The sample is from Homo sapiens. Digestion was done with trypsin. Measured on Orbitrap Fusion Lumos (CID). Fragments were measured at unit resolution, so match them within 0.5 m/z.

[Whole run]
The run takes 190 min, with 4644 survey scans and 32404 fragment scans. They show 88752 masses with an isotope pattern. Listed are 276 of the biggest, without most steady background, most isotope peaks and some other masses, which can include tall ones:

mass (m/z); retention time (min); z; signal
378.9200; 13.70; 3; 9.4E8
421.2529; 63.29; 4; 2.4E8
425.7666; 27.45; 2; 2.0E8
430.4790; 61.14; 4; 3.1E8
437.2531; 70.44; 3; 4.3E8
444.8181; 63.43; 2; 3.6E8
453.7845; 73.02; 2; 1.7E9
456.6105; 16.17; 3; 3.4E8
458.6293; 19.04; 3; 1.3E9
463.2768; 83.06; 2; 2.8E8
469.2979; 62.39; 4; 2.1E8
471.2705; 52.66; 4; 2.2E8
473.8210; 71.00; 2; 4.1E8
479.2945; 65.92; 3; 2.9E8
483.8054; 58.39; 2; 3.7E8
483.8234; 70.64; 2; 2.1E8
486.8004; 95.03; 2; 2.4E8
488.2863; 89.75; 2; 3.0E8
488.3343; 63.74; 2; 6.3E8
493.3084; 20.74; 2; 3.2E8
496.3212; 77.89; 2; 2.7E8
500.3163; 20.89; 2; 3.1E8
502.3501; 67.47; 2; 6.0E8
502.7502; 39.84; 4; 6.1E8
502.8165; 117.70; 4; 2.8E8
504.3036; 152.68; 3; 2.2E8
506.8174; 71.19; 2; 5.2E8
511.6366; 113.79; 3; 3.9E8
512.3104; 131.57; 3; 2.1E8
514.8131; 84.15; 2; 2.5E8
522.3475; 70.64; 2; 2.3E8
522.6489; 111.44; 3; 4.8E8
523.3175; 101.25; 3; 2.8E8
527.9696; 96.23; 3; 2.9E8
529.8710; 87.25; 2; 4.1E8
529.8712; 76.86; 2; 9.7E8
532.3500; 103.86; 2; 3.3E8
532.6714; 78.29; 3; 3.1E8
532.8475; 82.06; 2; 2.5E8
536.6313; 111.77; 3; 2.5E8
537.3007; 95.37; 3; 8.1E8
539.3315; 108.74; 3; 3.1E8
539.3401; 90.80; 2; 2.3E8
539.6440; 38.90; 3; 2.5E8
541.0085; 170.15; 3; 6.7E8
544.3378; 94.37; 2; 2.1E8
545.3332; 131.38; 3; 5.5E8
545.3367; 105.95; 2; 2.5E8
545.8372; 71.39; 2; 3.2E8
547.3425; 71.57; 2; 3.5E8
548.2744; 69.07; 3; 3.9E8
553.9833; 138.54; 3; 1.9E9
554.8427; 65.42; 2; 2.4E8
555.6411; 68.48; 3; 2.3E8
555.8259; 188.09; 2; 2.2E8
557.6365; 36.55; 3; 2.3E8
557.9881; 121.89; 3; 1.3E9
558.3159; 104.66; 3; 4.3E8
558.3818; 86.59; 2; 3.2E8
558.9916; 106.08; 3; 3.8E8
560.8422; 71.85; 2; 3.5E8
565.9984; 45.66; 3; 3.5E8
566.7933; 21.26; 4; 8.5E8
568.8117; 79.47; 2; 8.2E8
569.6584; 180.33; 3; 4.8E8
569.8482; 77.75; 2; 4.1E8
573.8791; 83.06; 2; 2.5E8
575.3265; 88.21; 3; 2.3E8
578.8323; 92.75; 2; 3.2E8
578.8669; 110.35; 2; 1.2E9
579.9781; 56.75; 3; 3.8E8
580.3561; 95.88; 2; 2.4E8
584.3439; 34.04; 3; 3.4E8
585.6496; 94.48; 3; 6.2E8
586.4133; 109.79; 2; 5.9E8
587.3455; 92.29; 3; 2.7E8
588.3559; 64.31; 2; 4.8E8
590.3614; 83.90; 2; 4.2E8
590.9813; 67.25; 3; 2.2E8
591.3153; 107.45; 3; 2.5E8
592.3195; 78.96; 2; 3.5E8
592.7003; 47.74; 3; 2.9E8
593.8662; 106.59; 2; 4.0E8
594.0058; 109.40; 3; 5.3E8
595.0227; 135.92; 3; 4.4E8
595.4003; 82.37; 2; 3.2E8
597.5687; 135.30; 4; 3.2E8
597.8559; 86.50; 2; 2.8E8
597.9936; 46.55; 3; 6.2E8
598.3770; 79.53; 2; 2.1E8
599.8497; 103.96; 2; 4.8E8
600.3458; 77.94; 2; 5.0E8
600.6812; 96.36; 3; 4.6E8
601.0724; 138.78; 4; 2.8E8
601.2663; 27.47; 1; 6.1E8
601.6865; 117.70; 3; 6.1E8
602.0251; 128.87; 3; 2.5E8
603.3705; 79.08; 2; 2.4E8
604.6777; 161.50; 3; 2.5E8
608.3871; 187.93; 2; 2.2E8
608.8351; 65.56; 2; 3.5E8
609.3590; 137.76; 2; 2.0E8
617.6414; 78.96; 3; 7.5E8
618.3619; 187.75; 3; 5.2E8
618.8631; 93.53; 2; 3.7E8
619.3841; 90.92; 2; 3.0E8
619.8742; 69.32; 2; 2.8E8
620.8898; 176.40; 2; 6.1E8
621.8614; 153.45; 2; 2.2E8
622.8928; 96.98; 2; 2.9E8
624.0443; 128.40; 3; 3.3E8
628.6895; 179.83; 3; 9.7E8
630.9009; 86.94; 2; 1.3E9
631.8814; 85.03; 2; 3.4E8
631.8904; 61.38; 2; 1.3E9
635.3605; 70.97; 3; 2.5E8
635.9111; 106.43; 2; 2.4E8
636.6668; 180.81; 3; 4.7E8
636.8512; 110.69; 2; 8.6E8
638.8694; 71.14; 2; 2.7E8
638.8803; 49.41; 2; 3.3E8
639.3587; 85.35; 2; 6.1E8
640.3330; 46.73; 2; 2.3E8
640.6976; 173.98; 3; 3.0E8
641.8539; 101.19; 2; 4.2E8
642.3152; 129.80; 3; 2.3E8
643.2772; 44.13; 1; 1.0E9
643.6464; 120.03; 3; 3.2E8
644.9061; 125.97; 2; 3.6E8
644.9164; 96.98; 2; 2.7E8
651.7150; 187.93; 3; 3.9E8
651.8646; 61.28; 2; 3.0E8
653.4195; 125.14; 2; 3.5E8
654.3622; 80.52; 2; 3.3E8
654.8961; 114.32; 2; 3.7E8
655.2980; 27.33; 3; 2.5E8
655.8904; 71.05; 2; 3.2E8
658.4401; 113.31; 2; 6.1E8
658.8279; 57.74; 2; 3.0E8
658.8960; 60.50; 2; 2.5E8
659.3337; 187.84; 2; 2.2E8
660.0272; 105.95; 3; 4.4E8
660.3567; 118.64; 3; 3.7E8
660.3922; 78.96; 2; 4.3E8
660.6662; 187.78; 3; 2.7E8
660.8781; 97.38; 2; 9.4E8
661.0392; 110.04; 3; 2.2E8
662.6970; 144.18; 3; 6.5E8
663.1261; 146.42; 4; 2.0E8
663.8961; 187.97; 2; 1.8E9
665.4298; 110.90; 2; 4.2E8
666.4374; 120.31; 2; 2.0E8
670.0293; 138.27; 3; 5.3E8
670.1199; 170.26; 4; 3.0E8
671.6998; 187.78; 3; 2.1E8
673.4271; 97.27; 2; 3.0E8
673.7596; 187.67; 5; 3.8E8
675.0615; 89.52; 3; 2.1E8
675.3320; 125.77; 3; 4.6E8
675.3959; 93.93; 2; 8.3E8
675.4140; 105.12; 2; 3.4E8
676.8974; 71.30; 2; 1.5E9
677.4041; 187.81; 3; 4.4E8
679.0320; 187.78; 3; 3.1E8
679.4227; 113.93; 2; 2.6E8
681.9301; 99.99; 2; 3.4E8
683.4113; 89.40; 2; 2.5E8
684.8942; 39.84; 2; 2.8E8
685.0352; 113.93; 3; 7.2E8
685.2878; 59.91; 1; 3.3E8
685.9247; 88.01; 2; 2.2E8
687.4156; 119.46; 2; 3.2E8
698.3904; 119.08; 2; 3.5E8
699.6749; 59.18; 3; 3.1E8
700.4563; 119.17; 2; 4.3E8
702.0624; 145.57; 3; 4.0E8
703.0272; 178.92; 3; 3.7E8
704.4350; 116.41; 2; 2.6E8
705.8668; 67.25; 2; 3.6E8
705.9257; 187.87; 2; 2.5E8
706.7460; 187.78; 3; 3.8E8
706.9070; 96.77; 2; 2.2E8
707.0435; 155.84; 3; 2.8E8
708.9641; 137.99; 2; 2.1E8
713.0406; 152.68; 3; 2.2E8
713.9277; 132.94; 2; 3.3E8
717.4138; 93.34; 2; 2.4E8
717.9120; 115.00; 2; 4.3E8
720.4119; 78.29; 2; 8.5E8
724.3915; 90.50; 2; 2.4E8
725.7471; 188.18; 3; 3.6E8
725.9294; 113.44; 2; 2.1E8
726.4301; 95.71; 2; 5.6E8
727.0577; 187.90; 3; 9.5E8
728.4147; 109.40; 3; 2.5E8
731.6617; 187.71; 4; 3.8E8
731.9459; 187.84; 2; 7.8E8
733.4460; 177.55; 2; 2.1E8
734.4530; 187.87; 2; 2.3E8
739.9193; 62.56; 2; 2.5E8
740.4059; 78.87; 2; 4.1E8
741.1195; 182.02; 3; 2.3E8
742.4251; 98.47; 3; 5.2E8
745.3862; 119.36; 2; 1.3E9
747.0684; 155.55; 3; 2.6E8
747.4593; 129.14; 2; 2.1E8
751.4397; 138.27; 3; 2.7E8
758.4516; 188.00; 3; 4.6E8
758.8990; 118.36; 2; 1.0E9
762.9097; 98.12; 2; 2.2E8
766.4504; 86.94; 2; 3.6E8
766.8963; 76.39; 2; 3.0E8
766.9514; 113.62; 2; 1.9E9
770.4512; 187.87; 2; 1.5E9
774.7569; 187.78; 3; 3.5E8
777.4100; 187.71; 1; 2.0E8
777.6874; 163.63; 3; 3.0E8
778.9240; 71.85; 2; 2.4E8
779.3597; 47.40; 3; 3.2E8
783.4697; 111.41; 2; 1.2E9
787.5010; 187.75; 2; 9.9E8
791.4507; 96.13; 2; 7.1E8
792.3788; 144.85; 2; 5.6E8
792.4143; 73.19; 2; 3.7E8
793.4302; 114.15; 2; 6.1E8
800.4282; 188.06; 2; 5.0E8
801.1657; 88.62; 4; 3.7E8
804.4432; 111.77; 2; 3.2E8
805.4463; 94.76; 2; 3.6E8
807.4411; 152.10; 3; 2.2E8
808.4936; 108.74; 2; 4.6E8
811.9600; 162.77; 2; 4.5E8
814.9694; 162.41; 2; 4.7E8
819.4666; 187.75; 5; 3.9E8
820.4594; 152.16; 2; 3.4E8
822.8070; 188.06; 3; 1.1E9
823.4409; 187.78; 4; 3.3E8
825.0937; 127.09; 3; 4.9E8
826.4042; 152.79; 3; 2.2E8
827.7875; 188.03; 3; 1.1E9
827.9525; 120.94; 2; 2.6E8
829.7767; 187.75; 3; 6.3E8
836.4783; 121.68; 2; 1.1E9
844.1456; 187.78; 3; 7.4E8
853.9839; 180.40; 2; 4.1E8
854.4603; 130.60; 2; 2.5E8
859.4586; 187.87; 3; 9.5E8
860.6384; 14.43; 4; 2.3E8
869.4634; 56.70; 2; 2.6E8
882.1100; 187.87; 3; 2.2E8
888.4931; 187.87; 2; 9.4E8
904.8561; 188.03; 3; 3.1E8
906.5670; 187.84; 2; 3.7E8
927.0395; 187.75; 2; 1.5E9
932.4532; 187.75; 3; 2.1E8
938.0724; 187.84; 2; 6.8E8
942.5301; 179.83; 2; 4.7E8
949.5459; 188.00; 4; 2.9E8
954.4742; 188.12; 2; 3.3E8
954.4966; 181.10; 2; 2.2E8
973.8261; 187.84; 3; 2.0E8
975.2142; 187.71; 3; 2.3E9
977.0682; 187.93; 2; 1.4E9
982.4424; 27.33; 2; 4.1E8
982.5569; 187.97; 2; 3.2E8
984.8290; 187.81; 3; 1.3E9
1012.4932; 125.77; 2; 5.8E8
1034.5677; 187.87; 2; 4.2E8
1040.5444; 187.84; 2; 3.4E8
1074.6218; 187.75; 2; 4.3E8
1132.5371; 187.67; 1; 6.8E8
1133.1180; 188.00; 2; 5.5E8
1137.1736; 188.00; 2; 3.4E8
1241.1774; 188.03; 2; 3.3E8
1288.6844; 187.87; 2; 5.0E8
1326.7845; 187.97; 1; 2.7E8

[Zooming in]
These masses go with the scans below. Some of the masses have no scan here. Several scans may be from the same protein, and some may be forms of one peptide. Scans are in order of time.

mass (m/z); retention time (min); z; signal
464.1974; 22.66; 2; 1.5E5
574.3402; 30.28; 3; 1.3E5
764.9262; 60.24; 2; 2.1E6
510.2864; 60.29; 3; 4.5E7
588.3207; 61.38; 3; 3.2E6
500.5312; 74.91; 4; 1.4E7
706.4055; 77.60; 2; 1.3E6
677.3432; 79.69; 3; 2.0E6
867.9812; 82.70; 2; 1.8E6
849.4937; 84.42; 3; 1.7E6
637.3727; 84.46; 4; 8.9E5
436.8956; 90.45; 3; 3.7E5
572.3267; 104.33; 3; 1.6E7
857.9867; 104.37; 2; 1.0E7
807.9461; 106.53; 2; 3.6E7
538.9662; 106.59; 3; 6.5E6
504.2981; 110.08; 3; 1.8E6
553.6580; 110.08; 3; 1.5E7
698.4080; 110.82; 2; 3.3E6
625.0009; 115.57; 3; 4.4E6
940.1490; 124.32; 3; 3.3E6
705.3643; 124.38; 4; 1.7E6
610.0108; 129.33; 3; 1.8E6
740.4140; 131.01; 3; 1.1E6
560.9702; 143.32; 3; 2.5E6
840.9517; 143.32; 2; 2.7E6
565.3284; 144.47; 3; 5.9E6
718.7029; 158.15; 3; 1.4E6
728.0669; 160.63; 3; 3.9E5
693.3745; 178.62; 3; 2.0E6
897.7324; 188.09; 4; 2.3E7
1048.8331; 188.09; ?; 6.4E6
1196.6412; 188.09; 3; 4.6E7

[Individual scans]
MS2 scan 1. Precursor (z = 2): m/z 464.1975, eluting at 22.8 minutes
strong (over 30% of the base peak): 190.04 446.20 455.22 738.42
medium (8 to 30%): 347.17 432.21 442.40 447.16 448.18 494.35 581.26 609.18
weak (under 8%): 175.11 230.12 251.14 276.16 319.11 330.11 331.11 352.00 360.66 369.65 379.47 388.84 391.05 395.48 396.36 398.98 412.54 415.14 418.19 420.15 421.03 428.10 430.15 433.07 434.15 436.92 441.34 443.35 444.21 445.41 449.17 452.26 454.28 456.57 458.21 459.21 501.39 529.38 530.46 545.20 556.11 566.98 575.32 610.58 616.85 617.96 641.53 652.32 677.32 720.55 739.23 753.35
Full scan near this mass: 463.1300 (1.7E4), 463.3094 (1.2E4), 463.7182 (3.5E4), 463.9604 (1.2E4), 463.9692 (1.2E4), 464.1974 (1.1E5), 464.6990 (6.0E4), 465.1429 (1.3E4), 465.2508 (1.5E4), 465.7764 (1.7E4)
Shortlist:
  (+42.01)-M(+15.99)EDFATR 99%
Explained peaks: y1+ at 175.11; y2+ at 276.16; y3+ at 347.17; y4+ at 494.35; y5+ at 609.18; y6+ at 738.42; b1+ at 190.04; b3+ at 434.15; b4+ at 581.26; b5+ at 652.32; b6+ at 753.35; prec-H2O++ at 455.22; y6+ M+1 at 739.23

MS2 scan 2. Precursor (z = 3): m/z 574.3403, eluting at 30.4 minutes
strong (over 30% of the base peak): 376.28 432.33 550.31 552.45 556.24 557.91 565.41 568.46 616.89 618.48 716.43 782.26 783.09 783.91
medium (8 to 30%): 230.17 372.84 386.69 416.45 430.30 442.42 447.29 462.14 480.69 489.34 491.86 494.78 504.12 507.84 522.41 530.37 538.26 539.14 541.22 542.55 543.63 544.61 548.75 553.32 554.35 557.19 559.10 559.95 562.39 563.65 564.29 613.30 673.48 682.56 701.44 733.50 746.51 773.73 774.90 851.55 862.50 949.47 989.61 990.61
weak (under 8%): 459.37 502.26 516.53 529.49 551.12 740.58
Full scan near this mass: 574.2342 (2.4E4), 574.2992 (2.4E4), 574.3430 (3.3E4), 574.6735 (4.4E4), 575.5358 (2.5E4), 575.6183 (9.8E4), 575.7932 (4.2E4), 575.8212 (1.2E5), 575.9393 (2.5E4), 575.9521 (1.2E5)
Shortlist:
  (+229.16)-K(+229.16)NASEDEIK(+229.16) 99%
Explained peaks: y1+ at 376.28; y2+ at 489.34; y3+ at 618.48; y4+ at 733.50; y5+ at 862.50; y6+ at 949.47; b2+ at 701.44; b4++ at 430.30; b5++ at 494.78; b6++ at 552.45; b7++ at 616.89; b8++ or a2+ at 673.48

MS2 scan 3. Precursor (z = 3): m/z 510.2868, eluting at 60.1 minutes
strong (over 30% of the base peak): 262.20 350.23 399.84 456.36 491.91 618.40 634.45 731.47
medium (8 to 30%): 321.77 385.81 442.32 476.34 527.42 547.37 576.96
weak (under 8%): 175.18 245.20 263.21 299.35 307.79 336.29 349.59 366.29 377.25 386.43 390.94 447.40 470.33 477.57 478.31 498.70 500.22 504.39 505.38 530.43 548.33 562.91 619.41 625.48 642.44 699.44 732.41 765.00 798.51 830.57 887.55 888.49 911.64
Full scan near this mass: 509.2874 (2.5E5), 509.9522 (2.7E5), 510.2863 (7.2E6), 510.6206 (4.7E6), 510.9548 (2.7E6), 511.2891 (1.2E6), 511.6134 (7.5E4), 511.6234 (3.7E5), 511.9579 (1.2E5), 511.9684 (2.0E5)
Shortlist:
  (+229.16)-FQHGVIAAVDSR 99%
Explained peaks: y2+ at 262.20; y4+ at 476.34; y5+ at 547.37; y6+ at 618.40; y7+ at 731.47; y8+ at 830.57; y9+ at 887.55; b2+ at 505.38; b3+ at 642.44; b3++ at 321.77; b4+ at 699.44; b4++ at 350.23; b5+ at 798.51; b5++ at 399.84; b6+ at 911.64; b6++ at 456.36; b7++ at 491.91; b8++ at 527.42; b10++ at 634.45; b9++ or y11++ at 576.96; y5+ M+1 at 548.33; y6+ M+1 at 619.41; y7+ M+1 at 732.41; y9+ M+1 at 888.49

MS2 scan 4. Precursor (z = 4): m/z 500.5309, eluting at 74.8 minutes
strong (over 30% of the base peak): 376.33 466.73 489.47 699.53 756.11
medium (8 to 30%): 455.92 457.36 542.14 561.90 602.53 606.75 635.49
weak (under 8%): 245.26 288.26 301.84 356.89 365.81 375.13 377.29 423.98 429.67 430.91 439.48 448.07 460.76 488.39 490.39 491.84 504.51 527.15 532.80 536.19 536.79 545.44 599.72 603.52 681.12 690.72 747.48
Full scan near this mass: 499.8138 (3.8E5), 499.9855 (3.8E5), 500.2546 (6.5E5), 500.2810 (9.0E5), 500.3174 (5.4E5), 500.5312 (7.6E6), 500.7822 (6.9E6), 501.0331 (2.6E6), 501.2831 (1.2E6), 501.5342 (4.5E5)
Shortlist:
  (+229.16)-EEERHPDFQLLK(+229.16) 99%
Explained peaks: y1+ at 376.33; y2+ at 489.47; y3+ at 602.53; y3++ at 301.84; y5++ at 439.48; y7++ at 545.44; b2+ at 488.39; b7++ at 561.90; b8++ at 635.49; b9++ at 699.53; b9+++ at 466.73; b10++ at 756.11; b5++ or y9-H2O+++ at 455.92; y1+ M+1 at 377.29; y2+ M+1 at 490.39; y3+ M+1 at 603.52

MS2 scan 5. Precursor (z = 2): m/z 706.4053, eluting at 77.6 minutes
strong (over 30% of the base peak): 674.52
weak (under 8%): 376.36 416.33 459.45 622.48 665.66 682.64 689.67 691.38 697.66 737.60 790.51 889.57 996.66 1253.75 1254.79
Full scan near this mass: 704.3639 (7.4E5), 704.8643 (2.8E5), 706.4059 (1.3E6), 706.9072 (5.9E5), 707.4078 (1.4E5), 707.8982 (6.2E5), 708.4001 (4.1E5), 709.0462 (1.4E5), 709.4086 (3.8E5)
Shortlist:
  (+229.16)-GEFQVVM(+15.99)K(+229.16) 99%
Explained peaks: y1+ at 376.36; y3+ at 622.48; b2+ at 416.33; b5+ at 790.51; b6+ at 889.57; b4-NH3+ at 674.52; prec-H2O++ at 697.66

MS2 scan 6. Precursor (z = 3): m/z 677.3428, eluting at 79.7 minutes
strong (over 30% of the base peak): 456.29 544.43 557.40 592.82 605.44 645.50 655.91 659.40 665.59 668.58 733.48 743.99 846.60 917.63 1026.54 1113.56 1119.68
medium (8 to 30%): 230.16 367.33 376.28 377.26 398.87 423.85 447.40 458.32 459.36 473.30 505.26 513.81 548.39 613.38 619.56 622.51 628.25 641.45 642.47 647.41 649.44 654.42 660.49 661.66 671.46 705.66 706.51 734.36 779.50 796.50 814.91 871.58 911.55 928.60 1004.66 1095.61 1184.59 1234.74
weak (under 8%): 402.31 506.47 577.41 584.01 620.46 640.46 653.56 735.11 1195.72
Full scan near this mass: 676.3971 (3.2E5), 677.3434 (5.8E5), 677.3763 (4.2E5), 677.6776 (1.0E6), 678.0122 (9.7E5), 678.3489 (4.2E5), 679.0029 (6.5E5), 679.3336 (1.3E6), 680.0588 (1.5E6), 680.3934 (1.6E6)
Shortlist:
  (+229.16)-EVFQIASN(+0.98)DHDAAINR 99%
Explained peaks: y3+ at 402.31; y4+ at 473.30; y5+ at 544.43; y6+ at 659.40; y7+ at 796.50; y7++ at 398.87; y8+ at 911.55; y8++ at 456.29; y9+ at 1026.54; y9++ at 513.81; y10+ at 1113.56; y10++ at 557.40; y11+ at 1184.59; y11++ at 592.82; y12++ at 649.44; b2+ at 458.32; b3+ at 605.44; b4+ at 733.48; b4++ at 367.33; b5+ at 846.60; b5++ at 423.85; b6+ at 917.63; b7+ at 1004.66; b8+ at 1119.68; b9+ at 1234.74; b11++ at 743.99; b13++ at 814.91; b14++ at 871.58; b15++ at 928.60; y6-H2O+ at 641.45; y8-H2O++ at 447.40; y10-H2O+ at 1095.61; y10-H2O++ at 548.39; y11-H2O++ at 584.01; y12-H2O++ at 640.46; b11-H2O++ at 735.11; a3+ at 577.41; b12++ or y7-NH3+ at 779.50; prec-H2O+++ at 671.46; b2+ M+1 at 459.36; y6-H2O+ M+1 at 642.47; y6+ M+1 at 660.49; b4+ M+1 at 734.36

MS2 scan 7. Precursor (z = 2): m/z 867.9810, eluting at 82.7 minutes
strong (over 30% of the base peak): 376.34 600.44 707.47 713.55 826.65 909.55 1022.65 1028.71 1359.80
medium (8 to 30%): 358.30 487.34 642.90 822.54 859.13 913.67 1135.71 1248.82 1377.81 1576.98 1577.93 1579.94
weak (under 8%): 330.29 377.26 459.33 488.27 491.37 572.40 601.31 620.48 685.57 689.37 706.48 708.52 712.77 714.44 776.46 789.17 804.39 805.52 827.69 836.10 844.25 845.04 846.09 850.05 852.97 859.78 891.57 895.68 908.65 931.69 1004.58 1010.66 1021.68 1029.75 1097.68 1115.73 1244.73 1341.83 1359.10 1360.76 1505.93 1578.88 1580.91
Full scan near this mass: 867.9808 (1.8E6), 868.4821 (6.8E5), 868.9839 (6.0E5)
Shortlist:
  (+229.16)-QELILSN(+0.98)SEDK(+229.16) 99%
Explained peaks: y1+ at 376.34; y2+ at 491.37; y3+ at 620.48; y4+ at 707.47; y5+ at 822.54; y6+ at 909.55; y7+ at 1022.65; y8+ at 1135.71; y9+ at 1248.82; y10+ at 1377.81; b1+ at 358.30; b2+ at 487.34; b3+ at 600.44; b4+ at 713.55; b5+ at 826.65; b6+ at 913.67; b7+ at 1028.71; b8+ at 1115.73; b9+ at 1244.73; b10+ at 1359.80; y5-H2O+ at 804.39; y6-H2O+ at 891.57; y7-H2O+ at 1004.58; b6-H2O+ at 895.68; b7-H2O+ at 1010.66; b8-H2O+ at 1097.68; b10-H2O+ at 1341.83; a1+ at 330.29; a2+ at 459.33; a3+ at 572.40; a4+ at 685.57; prec-H2O++ at 859.13; y1+ M+1 at 377.26; b2+ M+1 at 488.27; b3+ M+1 at 601.31; y4+ M+1 at 708.52; b4+ M+1 at 714.44; b5+ M+1 at 827.69; b7+ M+1 at 1029.75

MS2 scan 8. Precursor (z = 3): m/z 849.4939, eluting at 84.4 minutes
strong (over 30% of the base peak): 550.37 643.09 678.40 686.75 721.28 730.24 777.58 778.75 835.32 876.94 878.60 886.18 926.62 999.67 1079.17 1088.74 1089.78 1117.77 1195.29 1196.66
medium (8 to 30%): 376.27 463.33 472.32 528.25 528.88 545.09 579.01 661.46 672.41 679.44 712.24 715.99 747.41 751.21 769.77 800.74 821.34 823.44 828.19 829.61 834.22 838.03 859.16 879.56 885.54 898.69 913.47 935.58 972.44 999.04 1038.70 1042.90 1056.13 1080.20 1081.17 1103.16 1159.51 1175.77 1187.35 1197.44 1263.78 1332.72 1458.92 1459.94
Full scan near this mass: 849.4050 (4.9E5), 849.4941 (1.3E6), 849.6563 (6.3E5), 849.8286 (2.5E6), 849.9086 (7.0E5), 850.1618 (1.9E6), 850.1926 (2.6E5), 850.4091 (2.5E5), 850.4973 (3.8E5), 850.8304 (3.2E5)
Shortlist:
  (+229.16)-LEK(+229.16)PETQSSPITVQSSK(+229.16) 99%
Explained peaks: y1+ at 376.27; y2+ at 463.33; y3+ at 550.37; y4+ at 678.40; y5+ at 777.58; y6+ at 878.60; y8+ at 1088.74; y8++ at 545.09; y9+ at 1175.77; b2+ at 472.32; b3+ at 829.61; b4+ at 926.62; b6++ at 579.01; b7++ at 643.09; b8++ at 686.75; b9+ at 1458.92; b9++ at 730.24; b11++ at 835.32; b12++ at 885.54; b14++ at 999.04; b15++ at 1042.90; y4-NH3+ at 661.46; a4+ at 898.69; y4+ M+1 at 679.44; y6+ M+1 at 879.56; y8+ M+1 at 1089.78

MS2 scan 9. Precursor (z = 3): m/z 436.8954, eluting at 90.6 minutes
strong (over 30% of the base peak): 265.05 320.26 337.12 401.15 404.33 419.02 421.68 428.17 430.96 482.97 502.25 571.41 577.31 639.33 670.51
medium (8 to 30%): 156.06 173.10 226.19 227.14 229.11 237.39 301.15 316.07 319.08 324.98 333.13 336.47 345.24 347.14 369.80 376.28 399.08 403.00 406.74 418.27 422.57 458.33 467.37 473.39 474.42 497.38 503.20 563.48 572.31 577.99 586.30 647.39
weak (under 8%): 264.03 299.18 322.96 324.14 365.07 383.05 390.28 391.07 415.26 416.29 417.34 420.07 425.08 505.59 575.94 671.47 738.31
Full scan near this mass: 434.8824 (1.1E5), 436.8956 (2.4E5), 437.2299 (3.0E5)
Shortlist:
  (+229.16)-DLLVHWC(+57.02)H 99%
Explained peaks: y1+ at 156.06; y2+ at 316.07; y3+ at 502.25; y4+ at 639.33; y4++ at 320.26; y5+ at 738.31; y5++ at 369.80; y7++ at 482.97; b1+ at 345.24; b2+ at 458.33; b3+ at 571.41; b4+ at 670.51; b5++ at 404.33; b6++ at 497.38; b7++ at 577.31; prec-H2O+++ at 430.96; y3+ M+1 at 503.20; b3+ M+1 at 572.31; b4+ M+1 at 671.47

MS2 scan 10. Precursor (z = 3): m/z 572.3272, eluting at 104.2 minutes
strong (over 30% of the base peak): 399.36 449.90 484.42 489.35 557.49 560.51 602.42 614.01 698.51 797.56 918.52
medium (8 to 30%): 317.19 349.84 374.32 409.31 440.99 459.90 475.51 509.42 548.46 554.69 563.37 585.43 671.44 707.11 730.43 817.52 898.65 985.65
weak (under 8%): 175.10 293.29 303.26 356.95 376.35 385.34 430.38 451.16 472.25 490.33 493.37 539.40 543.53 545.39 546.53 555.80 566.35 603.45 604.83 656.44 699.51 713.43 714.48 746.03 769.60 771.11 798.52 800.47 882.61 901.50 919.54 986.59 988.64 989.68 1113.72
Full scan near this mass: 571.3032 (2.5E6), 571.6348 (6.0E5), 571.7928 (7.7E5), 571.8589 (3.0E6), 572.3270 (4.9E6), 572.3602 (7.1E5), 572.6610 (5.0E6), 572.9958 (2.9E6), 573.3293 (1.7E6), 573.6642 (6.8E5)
Shortlist:
  (+229.16)-NIQLVTSQIDAQR 99%
Explained peaks: y1+ at 175.10; y2+ at 303.26; y3+ at 374.32; y4+ at 489.35; y5+ at 602.42; y6+ at 730.43; y7+ at 817.52; y7++ at 409.31; y8+ at 918.52; y8++ at 459.90; y9++ at 509.42; b3+ at 585.43; b4+ at 698.51; b4++ at 349.84; b5+ at 797.56; b5++ at 399.36; b6+ at 898.65; b6++ at 449.90; b7+ at 985.65; b7++ at 493.37; b8+ at 1113.72; b9++ at 614.01; b10++ at 671.44; b11++ at 707.11; b12++ at 771.11; y4-NH3+ at 472.25; y6-NH3+ at 713.43; y7-NH3+ at 800.47; y8-NH3+ at 901.50; b6-H2O++ at 440.99; b7-H2O++ at 484.42; b8-H2O++ at 548.46; a5+ at 769.60; b8++ or a3+ at 557.49; y4+ M+1 at 490.33; y5+ M+1 at 603.45; b4+ M+1 at 699.51; b5+ M+1 at 798.52; y8+ M+1 at 919.54; b7+ M+1 at 986.59

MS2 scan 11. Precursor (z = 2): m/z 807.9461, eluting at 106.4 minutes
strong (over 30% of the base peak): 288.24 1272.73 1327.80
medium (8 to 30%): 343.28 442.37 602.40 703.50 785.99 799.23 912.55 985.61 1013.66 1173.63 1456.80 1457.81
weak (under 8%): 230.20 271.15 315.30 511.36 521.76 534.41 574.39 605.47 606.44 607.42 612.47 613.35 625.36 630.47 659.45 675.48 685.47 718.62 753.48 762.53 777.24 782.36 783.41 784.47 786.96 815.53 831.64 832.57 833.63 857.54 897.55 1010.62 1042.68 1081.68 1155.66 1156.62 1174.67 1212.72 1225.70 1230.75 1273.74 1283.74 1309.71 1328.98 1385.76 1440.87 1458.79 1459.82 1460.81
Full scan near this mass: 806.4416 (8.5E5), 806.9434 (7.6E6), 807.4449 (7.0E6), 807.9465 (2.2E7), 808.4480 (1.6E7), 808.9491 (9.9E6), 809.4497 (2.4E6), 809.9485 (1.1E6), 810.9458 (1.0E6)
Shortlist:
  (+229.16)-IVC(+57.02)TPGQGLGDLR 99%
Explained peaks: y2+ at 288.24; y6+ at 630.47; y9+ at 912.55; y10+ at 1013.66; y11+ at 1173.63; y12+ at 1272.73; b1+ at 343.28; b2+ at 442.37; b3+ at 602.40; b4+ at 703.50; b6+ at 857.54; b7+ at 985.61; b8+ at 1042.68; b10+ at 1212.72; b11+ at 1327.80; b12+ at 1440.87; y6-H2O+ at 612.47; b4-H2O+ at 685.47; b5-H2O+ at 782.36; b11-H2O+ at 1309.71; a1+ at 315.30; a3+ at 574.39; a4+ at 675.48; prec-H2O++ at 799.23; y11+ M+1 at 1174.67; y12+ M+1 at 1273.74; b11+ M+1 at 1328.98

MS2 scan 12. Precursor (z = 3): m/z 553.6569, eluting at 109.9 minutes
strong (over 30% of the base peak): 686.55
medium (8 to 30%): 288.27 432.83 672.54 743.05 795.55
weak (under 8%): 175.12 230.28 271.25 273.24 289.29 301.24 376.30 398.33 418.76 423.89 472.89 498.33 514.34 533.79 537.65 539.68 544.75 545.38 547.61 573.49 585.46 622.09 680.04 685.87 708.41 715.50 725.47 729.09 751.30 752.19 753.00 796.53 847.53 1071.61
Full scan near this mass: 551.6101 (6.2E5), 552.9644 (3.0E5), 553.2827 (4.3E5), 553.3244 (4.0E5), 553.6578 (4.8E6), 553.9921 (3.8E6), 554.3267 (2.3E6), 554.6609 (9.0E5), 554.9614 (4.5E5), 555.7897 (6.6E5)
Shortlist:
  (+229.16)-APFYRPLAPELR 99%
Explained peaks: y1+ at 175.12; y2+ at 288.27; y4+ at 514.34; y5+ at 585.46; y7+ at 795.55; y11++ at 680.04; b1+ at 301.24; b3+ at 545.38; b4+ at 708.41; b5++ at 432.83; b8++ at 573.49; b10++ at 686.55; b11++ at 743.05; b5-NH3+ at 847.53; y7+ M+1 at 796.53

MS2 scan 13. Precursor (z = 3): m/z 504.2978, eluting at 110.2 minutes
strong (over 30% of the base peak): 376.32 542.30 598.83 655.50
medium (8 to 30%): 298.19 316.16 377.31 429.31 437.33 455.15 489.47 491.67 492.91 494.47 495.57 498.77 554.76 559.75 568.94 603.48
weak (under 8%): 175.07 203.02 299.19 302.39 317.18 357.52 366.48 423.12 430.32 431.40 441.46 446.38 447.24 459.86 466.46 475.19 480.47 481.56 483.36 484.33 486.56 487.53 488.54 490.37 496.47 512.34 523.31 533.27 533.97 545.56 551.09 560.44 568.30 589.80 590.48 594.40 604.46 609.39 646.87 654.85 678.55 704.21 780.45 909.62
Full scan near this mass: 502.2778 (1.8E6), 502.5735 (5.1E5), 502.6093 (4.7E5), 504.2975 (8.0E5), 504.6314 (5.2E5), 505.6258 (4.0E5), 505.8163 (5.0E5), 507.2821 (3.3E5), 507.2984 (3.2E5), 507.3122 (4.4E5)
Shortlist:
  DSLLTHIQNLK(+229.16) 99%
Explained peaks: y1+ at 376.32; y2+ at 489.47; y3+ at 603.48; y6++ at 491.67; y7++ at 542.30; y8++ at 598.83; y9+++ at 437.33; b3+ at 316.16; b4+ at 429.31; b7+ at 780.45; b8++ at 455.15; b3-H2O+ at 298.19; y1+ M+1 at 377.31; b4+ M+1 at 430.32; y3+ M+1 at 604.46

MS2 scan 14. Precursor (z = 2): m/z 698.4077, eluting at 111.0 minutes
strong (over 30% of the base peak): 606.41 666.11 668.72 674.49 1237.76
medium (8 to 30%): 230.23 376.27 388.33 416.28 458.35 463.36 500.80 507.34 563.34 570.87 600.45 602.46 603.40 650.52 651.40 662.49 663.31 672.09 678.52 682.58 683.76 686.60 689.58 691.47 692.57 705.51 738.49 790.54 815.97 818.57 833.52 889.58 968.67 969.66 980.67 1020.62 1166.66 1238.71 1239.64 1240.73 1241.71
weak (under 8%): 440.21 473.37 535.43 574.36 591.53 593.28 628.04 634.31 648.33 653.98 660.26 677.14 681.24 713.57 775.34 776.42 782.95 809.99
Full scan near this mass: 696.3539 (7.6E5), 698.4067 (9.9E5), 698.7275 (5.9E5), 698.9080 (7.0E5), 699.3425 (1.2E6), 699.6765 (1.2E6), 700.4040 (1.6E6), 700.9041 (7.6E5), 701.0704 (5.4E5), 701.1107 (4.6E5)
Relative to scan 5, the neutral mass is about 16.00 Da lighter. Shared peaks include that scan's b2+, b5+, b6+ and y1+. Shifted by that mass: that scan's y3+ to 606.41.
Shortlist:
  (+229.16)-GEFQVVMK(+229.16) 99%
Explained peaks: y1+ at 376.27; y2+ at 507.34; y3+ at 606.41; y4+ at 705.51; y5+ at 833.52; y6+ at 980.67; b2+ at 416.28; b3+ at 563.34; b4+ at 691.47; b5+ at 790.54; b6+ at 889.58; b7+ at 1020.62; b4-NH3+ at 674.49; a2+ at 388.33; a3+ at 535.43; prec-H2O++ at 689.58

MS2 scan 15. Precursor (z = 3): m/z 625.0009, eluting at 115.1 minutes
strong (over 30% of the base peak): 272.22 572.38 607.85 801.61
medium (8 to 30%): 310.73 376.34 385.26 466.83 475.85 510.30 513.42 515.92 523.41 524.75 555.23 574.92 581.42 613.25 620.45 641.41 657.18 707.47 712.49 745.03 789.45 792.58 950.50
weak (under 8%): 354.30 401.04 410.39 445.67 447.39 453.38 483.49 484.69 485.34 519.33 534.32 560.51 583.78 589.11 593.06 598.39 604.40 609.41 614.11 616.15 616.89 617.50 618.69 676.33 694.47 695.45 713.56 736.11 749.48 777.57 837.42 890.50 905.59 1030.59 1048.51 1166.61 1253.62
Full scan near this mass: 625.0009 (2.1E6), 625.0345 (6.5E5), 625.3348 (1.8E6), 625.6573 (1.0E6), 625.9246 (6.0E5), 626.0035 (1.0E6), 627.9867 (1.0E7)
Shortlist:
  (+229.16)-DSEDITGTLAQQLPR 99%
Explained peaks: y2+ at 272.22; y3+ at 385.26; y4+ at 513.42; y5+ at 641.41; y6+ at 712.49; y12++ at 657.18; b4+ at 676.33; b5+ at 789.45; b6+ at 890.50; b8+ at 1048.51; b8++ at 524.75; b9++ at 581.42; b10++ at 616.89; b12++ at 745.03; b13++ at 801.61; y6-H2O+ at 694.47; b8-H2O+ at 1030.59; b8-H2O++ at 515.92; b9-H2O++ at 572.38; b10-H2O++ at 607.85; b13-H2O++ at 792.58; y6+ M+1 at 713.56

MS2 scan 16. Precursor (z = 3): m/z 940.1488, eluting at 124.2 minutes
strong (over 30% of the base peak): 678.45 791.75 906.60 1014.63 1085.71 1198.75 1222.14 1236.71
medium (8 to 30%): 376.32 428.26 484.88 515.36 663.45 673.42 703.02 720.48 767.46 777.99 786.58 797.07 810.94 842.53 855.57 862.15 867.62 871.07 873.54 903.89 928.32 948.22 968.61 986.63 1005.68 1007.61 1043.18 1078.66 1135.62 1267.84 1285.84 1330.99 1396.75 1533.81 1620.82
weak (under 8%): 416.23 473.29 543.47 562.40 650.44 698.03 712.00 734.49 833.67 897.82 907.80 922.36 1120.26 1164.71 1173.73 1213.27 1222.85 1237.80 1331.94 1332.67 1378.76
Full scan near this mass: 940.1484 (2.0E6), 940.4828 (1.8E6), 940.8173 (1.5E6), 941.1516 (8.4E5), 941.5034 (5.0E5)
Shortlist:
  (+229.16)-NEAELSLVLSHC(+57.02)TGATDGATADK(+229.16) 99%
Explained peaks: y1+ at 376.32; y3+ at 562.40; y4+ at 663.45; y5+ at 734.49; y7+ at 906.60; y8+ at 1007.61; y9+ at 1078.66; y10+ at 1135.62; y11+ at 1236.71; y12+ at 1396.75; y13+ at 1533.81; y13++ at 767.46; y14+ at 1620.82; y14++ at 810.94; y15++ at 867.62; y18+++ at 678.45; y21++ at 1173.73; b2+ at 473.29; b4+ at 673.42; b5+ at 786.58; b6+ at 873.54; b7+ at 986.63; b8+ at 1085.71; b8++ at 543.47; b9+ at 1198.75; b10+ at 1285.84; b11++ at 712.00; b13++ at 842.53; b14++ at 871.07; b17++ at 1014.63; b18++ at 1043.18; b22++ at 1222.14; y12-H2O+ at 1378.76; b6-H2O+ at 855.57; b7-H2O+ at 968.61; b10-H2O+ at 1267.84; b11-H2O++ at 703.02; b13-H2O++ at 833.67; b14-H2O++ at 862.15; b16-H2O++ at 948.22; b17-H2O++ at 1005.68; b20-H2O++ at 1120.26; b22-H2O++ at 1213.27; b12++ or y6+ at 791.75; y11+ M+1 at 1237.80

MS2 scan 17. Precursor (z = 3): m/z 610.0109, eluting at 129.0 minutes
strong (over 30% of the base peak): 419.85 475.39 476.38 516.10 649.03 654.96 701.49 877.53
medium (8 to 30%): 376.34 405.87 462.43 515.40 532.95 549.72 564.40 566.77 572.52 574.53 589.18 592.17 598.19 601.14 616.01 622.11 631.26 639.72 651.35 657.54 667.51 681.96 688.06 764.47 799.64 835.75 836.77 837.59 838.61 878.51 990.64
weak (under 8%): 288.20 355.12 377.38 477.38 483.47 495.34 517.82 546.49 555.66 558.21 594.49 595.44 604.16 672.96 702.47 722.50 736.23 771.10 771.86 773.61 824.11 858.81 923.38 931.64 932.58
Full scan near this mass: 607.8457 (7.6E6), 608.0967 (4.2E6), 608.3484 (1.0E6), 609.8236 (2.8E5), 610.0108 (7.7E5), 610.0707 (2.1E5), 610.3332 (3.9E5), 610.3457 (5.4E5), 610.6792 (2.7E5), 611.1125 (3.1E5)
Shortlist:
  (+229.16)-TQLEHILLRPDTY 99%
Explained peaks: y4+ at 495.34; y5+ at 651.35; y6+ at 764.47; y7+ at 877.53; y8+ at 990.64; y9++ at 564.40; b3+ at 572.52; b4+ at 701.49; b6++ at 476.38; b7++ at 532.95; b9++ at 667.51; b11++ at 773.61; b11+++ at 516.10; b12++ at 824.11; b5++ or y10+++ at 419.85; b4+ M+1 at 702.47; y7+ M+1 at 878.51

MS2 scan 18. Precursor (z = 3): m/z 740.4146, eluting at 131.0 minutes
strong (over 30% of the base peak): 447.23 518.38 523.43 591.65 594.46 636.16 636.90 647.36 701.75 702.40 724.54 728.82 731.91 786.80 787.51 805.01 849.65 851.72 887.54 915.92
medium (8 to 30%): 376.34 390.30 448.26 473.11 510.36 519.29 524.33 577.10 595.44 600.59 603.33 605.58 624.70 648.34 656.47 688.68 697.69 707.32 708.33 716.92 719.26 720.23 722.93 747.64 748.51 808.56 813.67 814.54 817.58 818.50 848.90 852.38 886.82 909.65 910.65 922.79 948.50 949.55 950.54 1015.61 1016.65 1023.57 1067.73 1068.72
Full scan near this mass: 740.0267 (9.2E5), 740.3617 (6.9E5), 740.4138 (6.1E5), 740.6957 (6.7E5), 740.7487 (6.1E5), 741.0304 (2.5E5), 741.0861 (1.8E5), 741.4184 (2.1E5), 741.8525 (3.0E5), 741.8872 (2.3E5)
Shortlist:
  (+229.16)-NVQIEMAHGTTTLAFK(+229.16) 99%
Explained peaks: y1+ at 376.34; y2+ at 523.43; y3+ at 594.46; y5+ at 808.56; y6+ at 909.65; y8+ at 1067.73; b7+ at 1015.61; b8++ at 577.10; b9++ at 605.58; b15++ at 922.79; b13++ or b5+ at 813.67; y3+ M+1 at 595.44; b7+ M+1 at 1016.65

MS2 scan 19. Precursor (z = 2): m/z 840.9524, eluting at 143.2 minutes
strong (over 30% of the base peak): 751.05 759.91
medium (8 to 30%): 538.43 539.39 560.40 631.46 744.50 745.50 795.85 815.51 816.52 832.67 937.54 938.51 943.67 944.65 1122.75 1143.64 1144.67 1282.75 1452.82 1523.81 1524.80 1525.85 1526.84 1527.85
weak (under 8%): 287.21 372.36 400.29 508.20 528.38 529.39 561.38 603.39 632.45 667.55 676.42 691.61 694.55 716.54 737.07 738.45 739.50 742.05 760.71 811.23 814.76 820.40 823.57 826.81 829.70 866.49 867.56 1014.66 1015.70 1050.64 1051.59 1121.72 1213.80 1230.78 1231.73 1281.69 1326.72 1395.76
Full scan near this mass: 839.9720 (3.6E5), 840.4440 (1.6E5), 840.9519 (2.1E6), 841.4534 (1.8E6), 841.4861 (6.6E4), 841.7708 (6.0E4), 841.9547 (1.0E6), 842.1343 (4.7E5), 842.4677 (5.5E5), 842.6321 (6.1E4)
Shortlist:
  (+229.16)-GLC(+57.02)AIAQAESLRY 99%
Explained peaks: y4+ at 538.43; y5+ at 667.55; y6+ at 738.45; y7+ at 866.49; y8+ at 937.54; y9+ at 1050.64; y10+ at 1121.72; y11+ at 1281.69; b1+ at 287.21; b2+ at 400.29; b3+ at 560.40; b4+ at 631.46; b5+ at 744.50; b6+ at 815.51; b7+ at 943.67; b8+ at 1014.66; b9+ at 1143.64; b10+ at 1230.78; b10-NH3+ at 1213.80; b11-NH3+ at 1326.72; a2+ at 372.36; a4+ at 603.39; a5+ at 716.54; b4+ M+1 at 632.45; b10+ M+1 at 1231.73

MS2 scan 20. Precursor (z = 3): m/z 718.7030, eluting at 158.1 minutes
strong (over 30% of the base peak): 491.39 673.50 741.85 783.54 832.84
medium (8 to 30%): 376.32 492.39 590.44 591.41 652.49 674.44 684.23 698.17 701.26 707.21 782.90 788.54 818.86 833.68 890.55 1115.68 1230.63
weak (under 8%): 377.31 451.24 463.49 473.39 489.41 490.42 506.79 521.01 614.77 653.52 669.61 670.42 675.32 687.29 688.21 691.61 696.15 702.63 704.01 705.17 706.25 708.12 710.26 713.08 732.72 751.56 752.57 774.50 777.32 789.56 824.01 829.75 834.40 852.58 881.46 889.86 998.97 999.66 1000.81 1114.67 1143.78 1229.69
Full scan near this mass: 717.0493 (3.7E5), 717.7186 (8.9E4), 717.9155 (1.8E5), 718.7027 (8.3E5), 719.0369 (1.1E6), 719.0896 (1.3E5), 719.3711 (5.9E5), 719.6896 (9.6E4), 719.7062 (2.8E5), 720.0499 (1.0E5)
Shortlist:
  (+229.16)-GFAFVTFDDHD(-18.01)TVDK(+229.16) 45%
  (+229.16)-GFAFVTFDDHDT(-18.01)VDK(+229.16) 40%
The doubt is over which residue is modified.
Explained peaks (top candidate): y1+ at 376.32; y2+ at 491.39; y3+ at 590.44; y4+ at 691.61; y5+ at 788.54; y7++ at 521.01; y10++ at 702.63; b4+ at 652.49; b5+ at 751.56; b6+ at 852.58; b7+ at 999.66; b8+ at 1114.67; b9+ at 1229.69; b10++ at 684.23; b12++ at 782.90; b13++ at 832.84; y2-H2O+ at 473.39; y4-H2O+ at 673.50; y1+ M+1 at 377.31; y2+ M+1 at 492.39; y3+ M+1 at 591.41; y5+ M+1 at 789.56

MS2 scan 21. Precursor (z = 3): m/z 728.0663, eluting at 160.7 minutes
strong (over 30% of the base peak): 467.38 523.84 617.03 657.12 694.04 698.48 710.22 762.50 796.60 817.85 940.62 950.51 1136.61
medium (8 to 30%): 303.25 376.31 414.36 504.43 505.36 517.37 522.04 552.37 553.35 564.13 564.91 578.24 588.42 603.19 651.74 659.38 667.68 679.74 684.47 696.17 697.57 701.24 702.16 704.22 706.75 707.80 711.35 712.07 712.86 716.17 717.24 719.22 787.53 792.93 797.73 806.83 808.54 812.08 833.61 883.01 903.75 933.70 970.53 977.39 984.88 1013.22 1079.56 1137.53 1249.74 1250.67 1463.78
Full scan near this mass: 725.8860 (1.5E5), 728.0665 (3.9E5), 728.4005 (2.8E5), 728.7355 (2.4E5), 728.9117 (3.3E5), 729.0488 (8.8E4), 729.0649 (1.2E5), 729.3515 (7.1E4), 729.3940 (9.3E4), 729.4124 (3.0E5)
Shortlist:
  (+229.16)-LAST(-18.01)LVHLGEYQAAVDGAR 50%
  (+229.16)-LAS(-18.01)TLVHLGEYQAAVDGAR 40%
The doubt is over which residue is modified.
Explained peaks (top candidate): y3+ at 303.25; y5+ at 517.37; y6+ at 588.42; y7+ at 659.38; y8+ at 787.53; y9+ at 950.51; y10+ at 1079.56; y11+ at 1136.61; y12+ at 1249.74; y13++ at 694.04; b2+ at 414.36; b5+ at 697.57; b6+ at 796.60; b7+ at 933.70; b7++ at 467.38; b8++ at 523.84; b9++ at 552.37; b10++ at 617.03; b11++ at 698.48; b12++ at 762.50; b14++ at 833.61; b15++ at 883.01; b16++ at 940.62; b6+ M+1 at 797.73; y11+ M+1 at 1137.53; y12+ M+1 at 1250.67

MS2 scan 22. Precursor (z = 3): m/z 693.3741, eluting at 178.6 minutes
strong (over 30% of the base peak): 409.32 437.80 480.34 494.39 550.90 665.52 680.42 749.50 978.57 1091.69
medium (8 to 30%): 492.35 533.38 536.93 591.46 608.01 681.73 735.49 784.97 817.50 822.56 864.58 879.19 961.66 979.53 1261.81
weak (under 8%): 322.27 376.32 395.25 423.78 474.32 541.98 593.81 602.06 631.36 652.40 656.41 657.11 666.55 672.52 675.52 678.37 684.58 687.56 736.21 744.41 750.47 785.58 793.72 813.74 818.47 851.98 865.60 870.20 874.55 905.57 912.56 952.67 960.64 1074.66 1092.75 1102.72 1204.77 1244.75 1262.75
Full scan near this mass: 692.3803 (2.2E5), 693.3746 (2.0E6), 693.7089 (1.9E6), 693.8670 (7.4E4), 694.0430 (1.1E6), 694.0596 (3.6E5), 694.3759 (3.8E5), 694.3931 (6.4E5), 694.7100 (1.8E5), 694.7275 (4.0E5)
Shortlist:
  (+229.16)-TMAFHGLLNDGTVGIFR 99%
Explained peaks: y2+ at 322.27; y4+ at 492.35; y5+ at 591.46; y7+ at 749.50; y8+ at 864.58; y9+ at 978.57; y10+ at 1091.69; y11+ at 1204.77; y12+ at 1261.81; y12++ at 631.36; b3+ at 533.38; b4+ at 680.42; b5+ at 817.50; b5++ at 409.32; b6++ at 437.80; b7++ at 494.39; b8++ at 550.90; b9++ at 608.01; b10++ at 665.52; b12++ at 744.41; b14++ at 822.56; b15++ at 879.19; b16++ at 952.67; y4-H2O+ at 474.32; y6-NH3+ at 675.52; y10-NH3+ at 1074.66; y12-NH3+ at 1244.75; b12-H2O++ at 735.49; b13-H2O++ at 784.97; a4+ at 652.40; y7+ M+1 at 750.47; b5+ M+1 at 818.47; y9+ M+1 at 979.53; y10+ M+1 at 1092.75; y12+ M+1 at 1262.75

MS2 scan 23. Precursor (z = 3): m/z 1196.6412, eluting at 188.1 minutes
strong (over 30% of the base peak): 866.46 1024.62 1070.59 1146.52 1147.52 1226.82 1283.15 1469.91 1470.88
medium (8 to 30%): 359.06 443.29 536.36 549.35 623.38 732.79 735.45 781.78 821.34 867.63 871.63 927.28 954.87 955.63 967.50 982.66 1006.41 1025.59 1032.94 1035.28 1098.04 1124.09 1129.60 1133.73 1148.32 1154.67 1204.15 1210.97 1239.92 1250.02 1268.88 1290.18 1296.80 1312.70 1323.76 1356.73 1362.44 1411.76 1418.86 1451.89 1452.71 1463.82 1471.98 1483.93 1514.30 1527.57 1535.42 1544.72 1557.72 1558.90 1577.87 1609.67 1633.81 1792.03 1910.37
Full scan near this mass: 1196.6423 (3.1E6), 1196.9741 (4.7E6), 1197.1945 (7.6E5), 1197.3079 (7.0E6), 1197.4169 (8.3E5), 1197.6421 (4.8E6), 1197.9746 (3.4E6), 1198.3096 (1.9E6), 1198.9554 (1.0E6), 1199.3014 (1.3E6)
Shortlist:
  (+229.16)-VEPEWYIPIIPMVLINGAEGIGTGWSC(+57.02)K(+229.16) 90%
Explained peaks: y2+ at 536.36; y3+ at 623.38; y5+ at 866.46; y6+ at 967.50; y7+ at 1024.62; y10+ at 1323.76; y12+ at 1451.89; y15+ at 1792.03; b7+ at 1146.52; b9+ at 1356.73; b10+ at 1469.91; b17++ at 1098.04; b21++ at 1283.15; y5+ M+1 at 867.63; y7+ M+1 at 1025.59; b7+ M+1 at 1147.52; y12+ M+1 at 1452.71; b10+ M+1 at 1470.88

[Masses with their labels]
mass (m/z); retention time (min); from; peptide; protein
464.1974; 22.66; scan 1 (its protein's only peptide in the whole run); (+42.01)-M(+15.99)EDFATR; TMEM243 (rests on one peptide)
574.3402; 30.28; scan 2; (+229.16)-K(+229.16)NASEDEIK(+229.16); DNAJC7
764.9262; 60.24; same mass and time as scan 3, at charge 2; (+229.16)-FQHGVIAAVDSR; PSMB8
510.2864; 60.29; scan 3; (+229.16)-FQHGVIAAVDSR; PSMB8
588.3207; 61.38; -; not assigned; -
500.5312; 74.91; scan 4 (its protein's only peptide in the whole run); (+229.16)-EEERHPDFQLLK(+229.16); RPAP2 (rests on one peptide)
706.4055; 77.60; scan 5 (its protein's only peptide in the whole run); (+229.16)-GEFQVVM(+15.99)K(+229.16); PALD1 (rests on one peptide)
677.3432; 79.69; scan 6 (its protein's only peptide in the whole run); (+229.16)-EVFQIASN(+0.98)DHDAAINR; APPL1 (rests on one peptide)
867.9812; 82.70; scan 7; (+229.16)-QELILSN(+0.98)SEDK(+229.16); COPA
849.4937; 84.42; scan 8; (+229.16)-LEK(+229.16)PETQSSPITVQSSK(+229.16); INTS12
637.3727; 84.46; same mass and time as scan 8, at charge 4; (+229.16)-LEK(+229.16)PETQSSPITVQSSK(+229.16); INTS12
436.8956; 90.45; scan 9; (+229.16)-DLLVHWC(+57.02)H; LANCL1
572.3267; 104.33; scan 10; (+229.16)-NIQLVTSQIDAQR; ALYREF
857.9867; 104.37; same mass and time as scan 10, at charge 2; (+229.16)-NIQLVTSQIDAQR; ALYREF
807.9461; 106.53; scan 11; (+229.16)-IVC(+57.02)TPGQGLGDLR; TNPO3
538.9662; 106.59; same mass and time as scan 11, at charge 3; (+229.16)-IVC(+57.02)TPGQGLGDLR; TNPO3
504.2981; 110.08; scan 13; DSLLTHIQNLK(+229.16); TNPO3
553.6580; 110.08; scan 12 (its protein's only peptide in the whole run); (+229.16)-APFYRPLAPELR; RCCD1 (rests on one peptide)
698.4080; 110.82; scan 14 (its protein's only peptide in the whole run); (+229.16)-GEFQVVMK(+229.16); PALD1 (rests on one peptide)
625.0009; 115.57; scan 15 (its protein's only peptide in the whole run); (+229.16)-DSEDITGTLAQQLPR; ANKRD16 (rests on one peptide)
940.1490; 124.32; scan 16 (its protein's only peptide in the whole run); (+229.16)-NEAELSLVLSHC(+57.02)TGATDGATADK(+229.16); VPS16 (rests on one peptide)
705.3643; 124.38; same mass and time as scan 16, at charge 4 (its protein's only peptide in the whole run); (+229.16)-NEAELSLVLSHC(+57.02)TGATDGATADK(+229.16); VPS16 (rests on one peptide)
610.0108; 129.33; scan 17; (+229.16)-TQLEHILLRPDTY; TOP2A (or a close relative)
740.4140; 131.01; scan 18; (+229.16)-NVQIEMAHGTTTLAFK(+229.16); PSMB8
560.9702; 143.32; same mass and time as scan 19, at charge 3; (+229.16)-GLC(+57.02)AIAQAESLRY; RPS3
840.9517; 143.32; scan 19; (+229.16)-GLC(+57.02)AIAQAESLRY; RPS3
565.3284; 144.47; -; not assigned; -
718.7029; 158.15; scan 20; (+229.16)-GFAFVTFDDHD(-18.01)TVDK(+229.16) (site uncertain); HNRNPA3
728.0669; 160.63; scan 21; (+229.16)-LAST(-18.01)LVHLGEYQAAVDGAR (site uncertain); CLTC
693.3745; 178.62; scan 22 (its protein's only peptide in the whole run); (+229.16)-TMAFHGLLNDGTVGIFR; ZYG11B (rests on one peptide)
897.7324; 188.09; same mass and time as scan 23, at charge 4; (+229.16)-VEPEWYIPIIPMVLINGAEGIGTGWSC(+57.02)K(+229.16); TOP2A
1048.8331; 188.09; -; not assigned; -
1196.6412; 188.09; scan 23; (+229.16)-VEPEWYIPIIPMVLINGAEGIGTGWSC(+57.02)K(+229.16); TOP2A

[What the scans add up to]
- Scans 3 and 18: 2 peptides of Proteasome subunit beta type-8 (PSMB8, P28062). These scans cover residues 64-91 of its 276 residues.
- Scans 11 and 13: 2 peptides of Transportin-3 (TNPO3, Q9Y5L0). These scans cover residues 88-98 and 310-322 of its 923 residues.
- Scans 17 and 23: 2 peptides of DNA topoisomerase 2-alpha (TOP2A, P11388). These scans cover residues 38-50 and 836-863 of its 1531 residues. 1 of the peptides could also come from a close relative.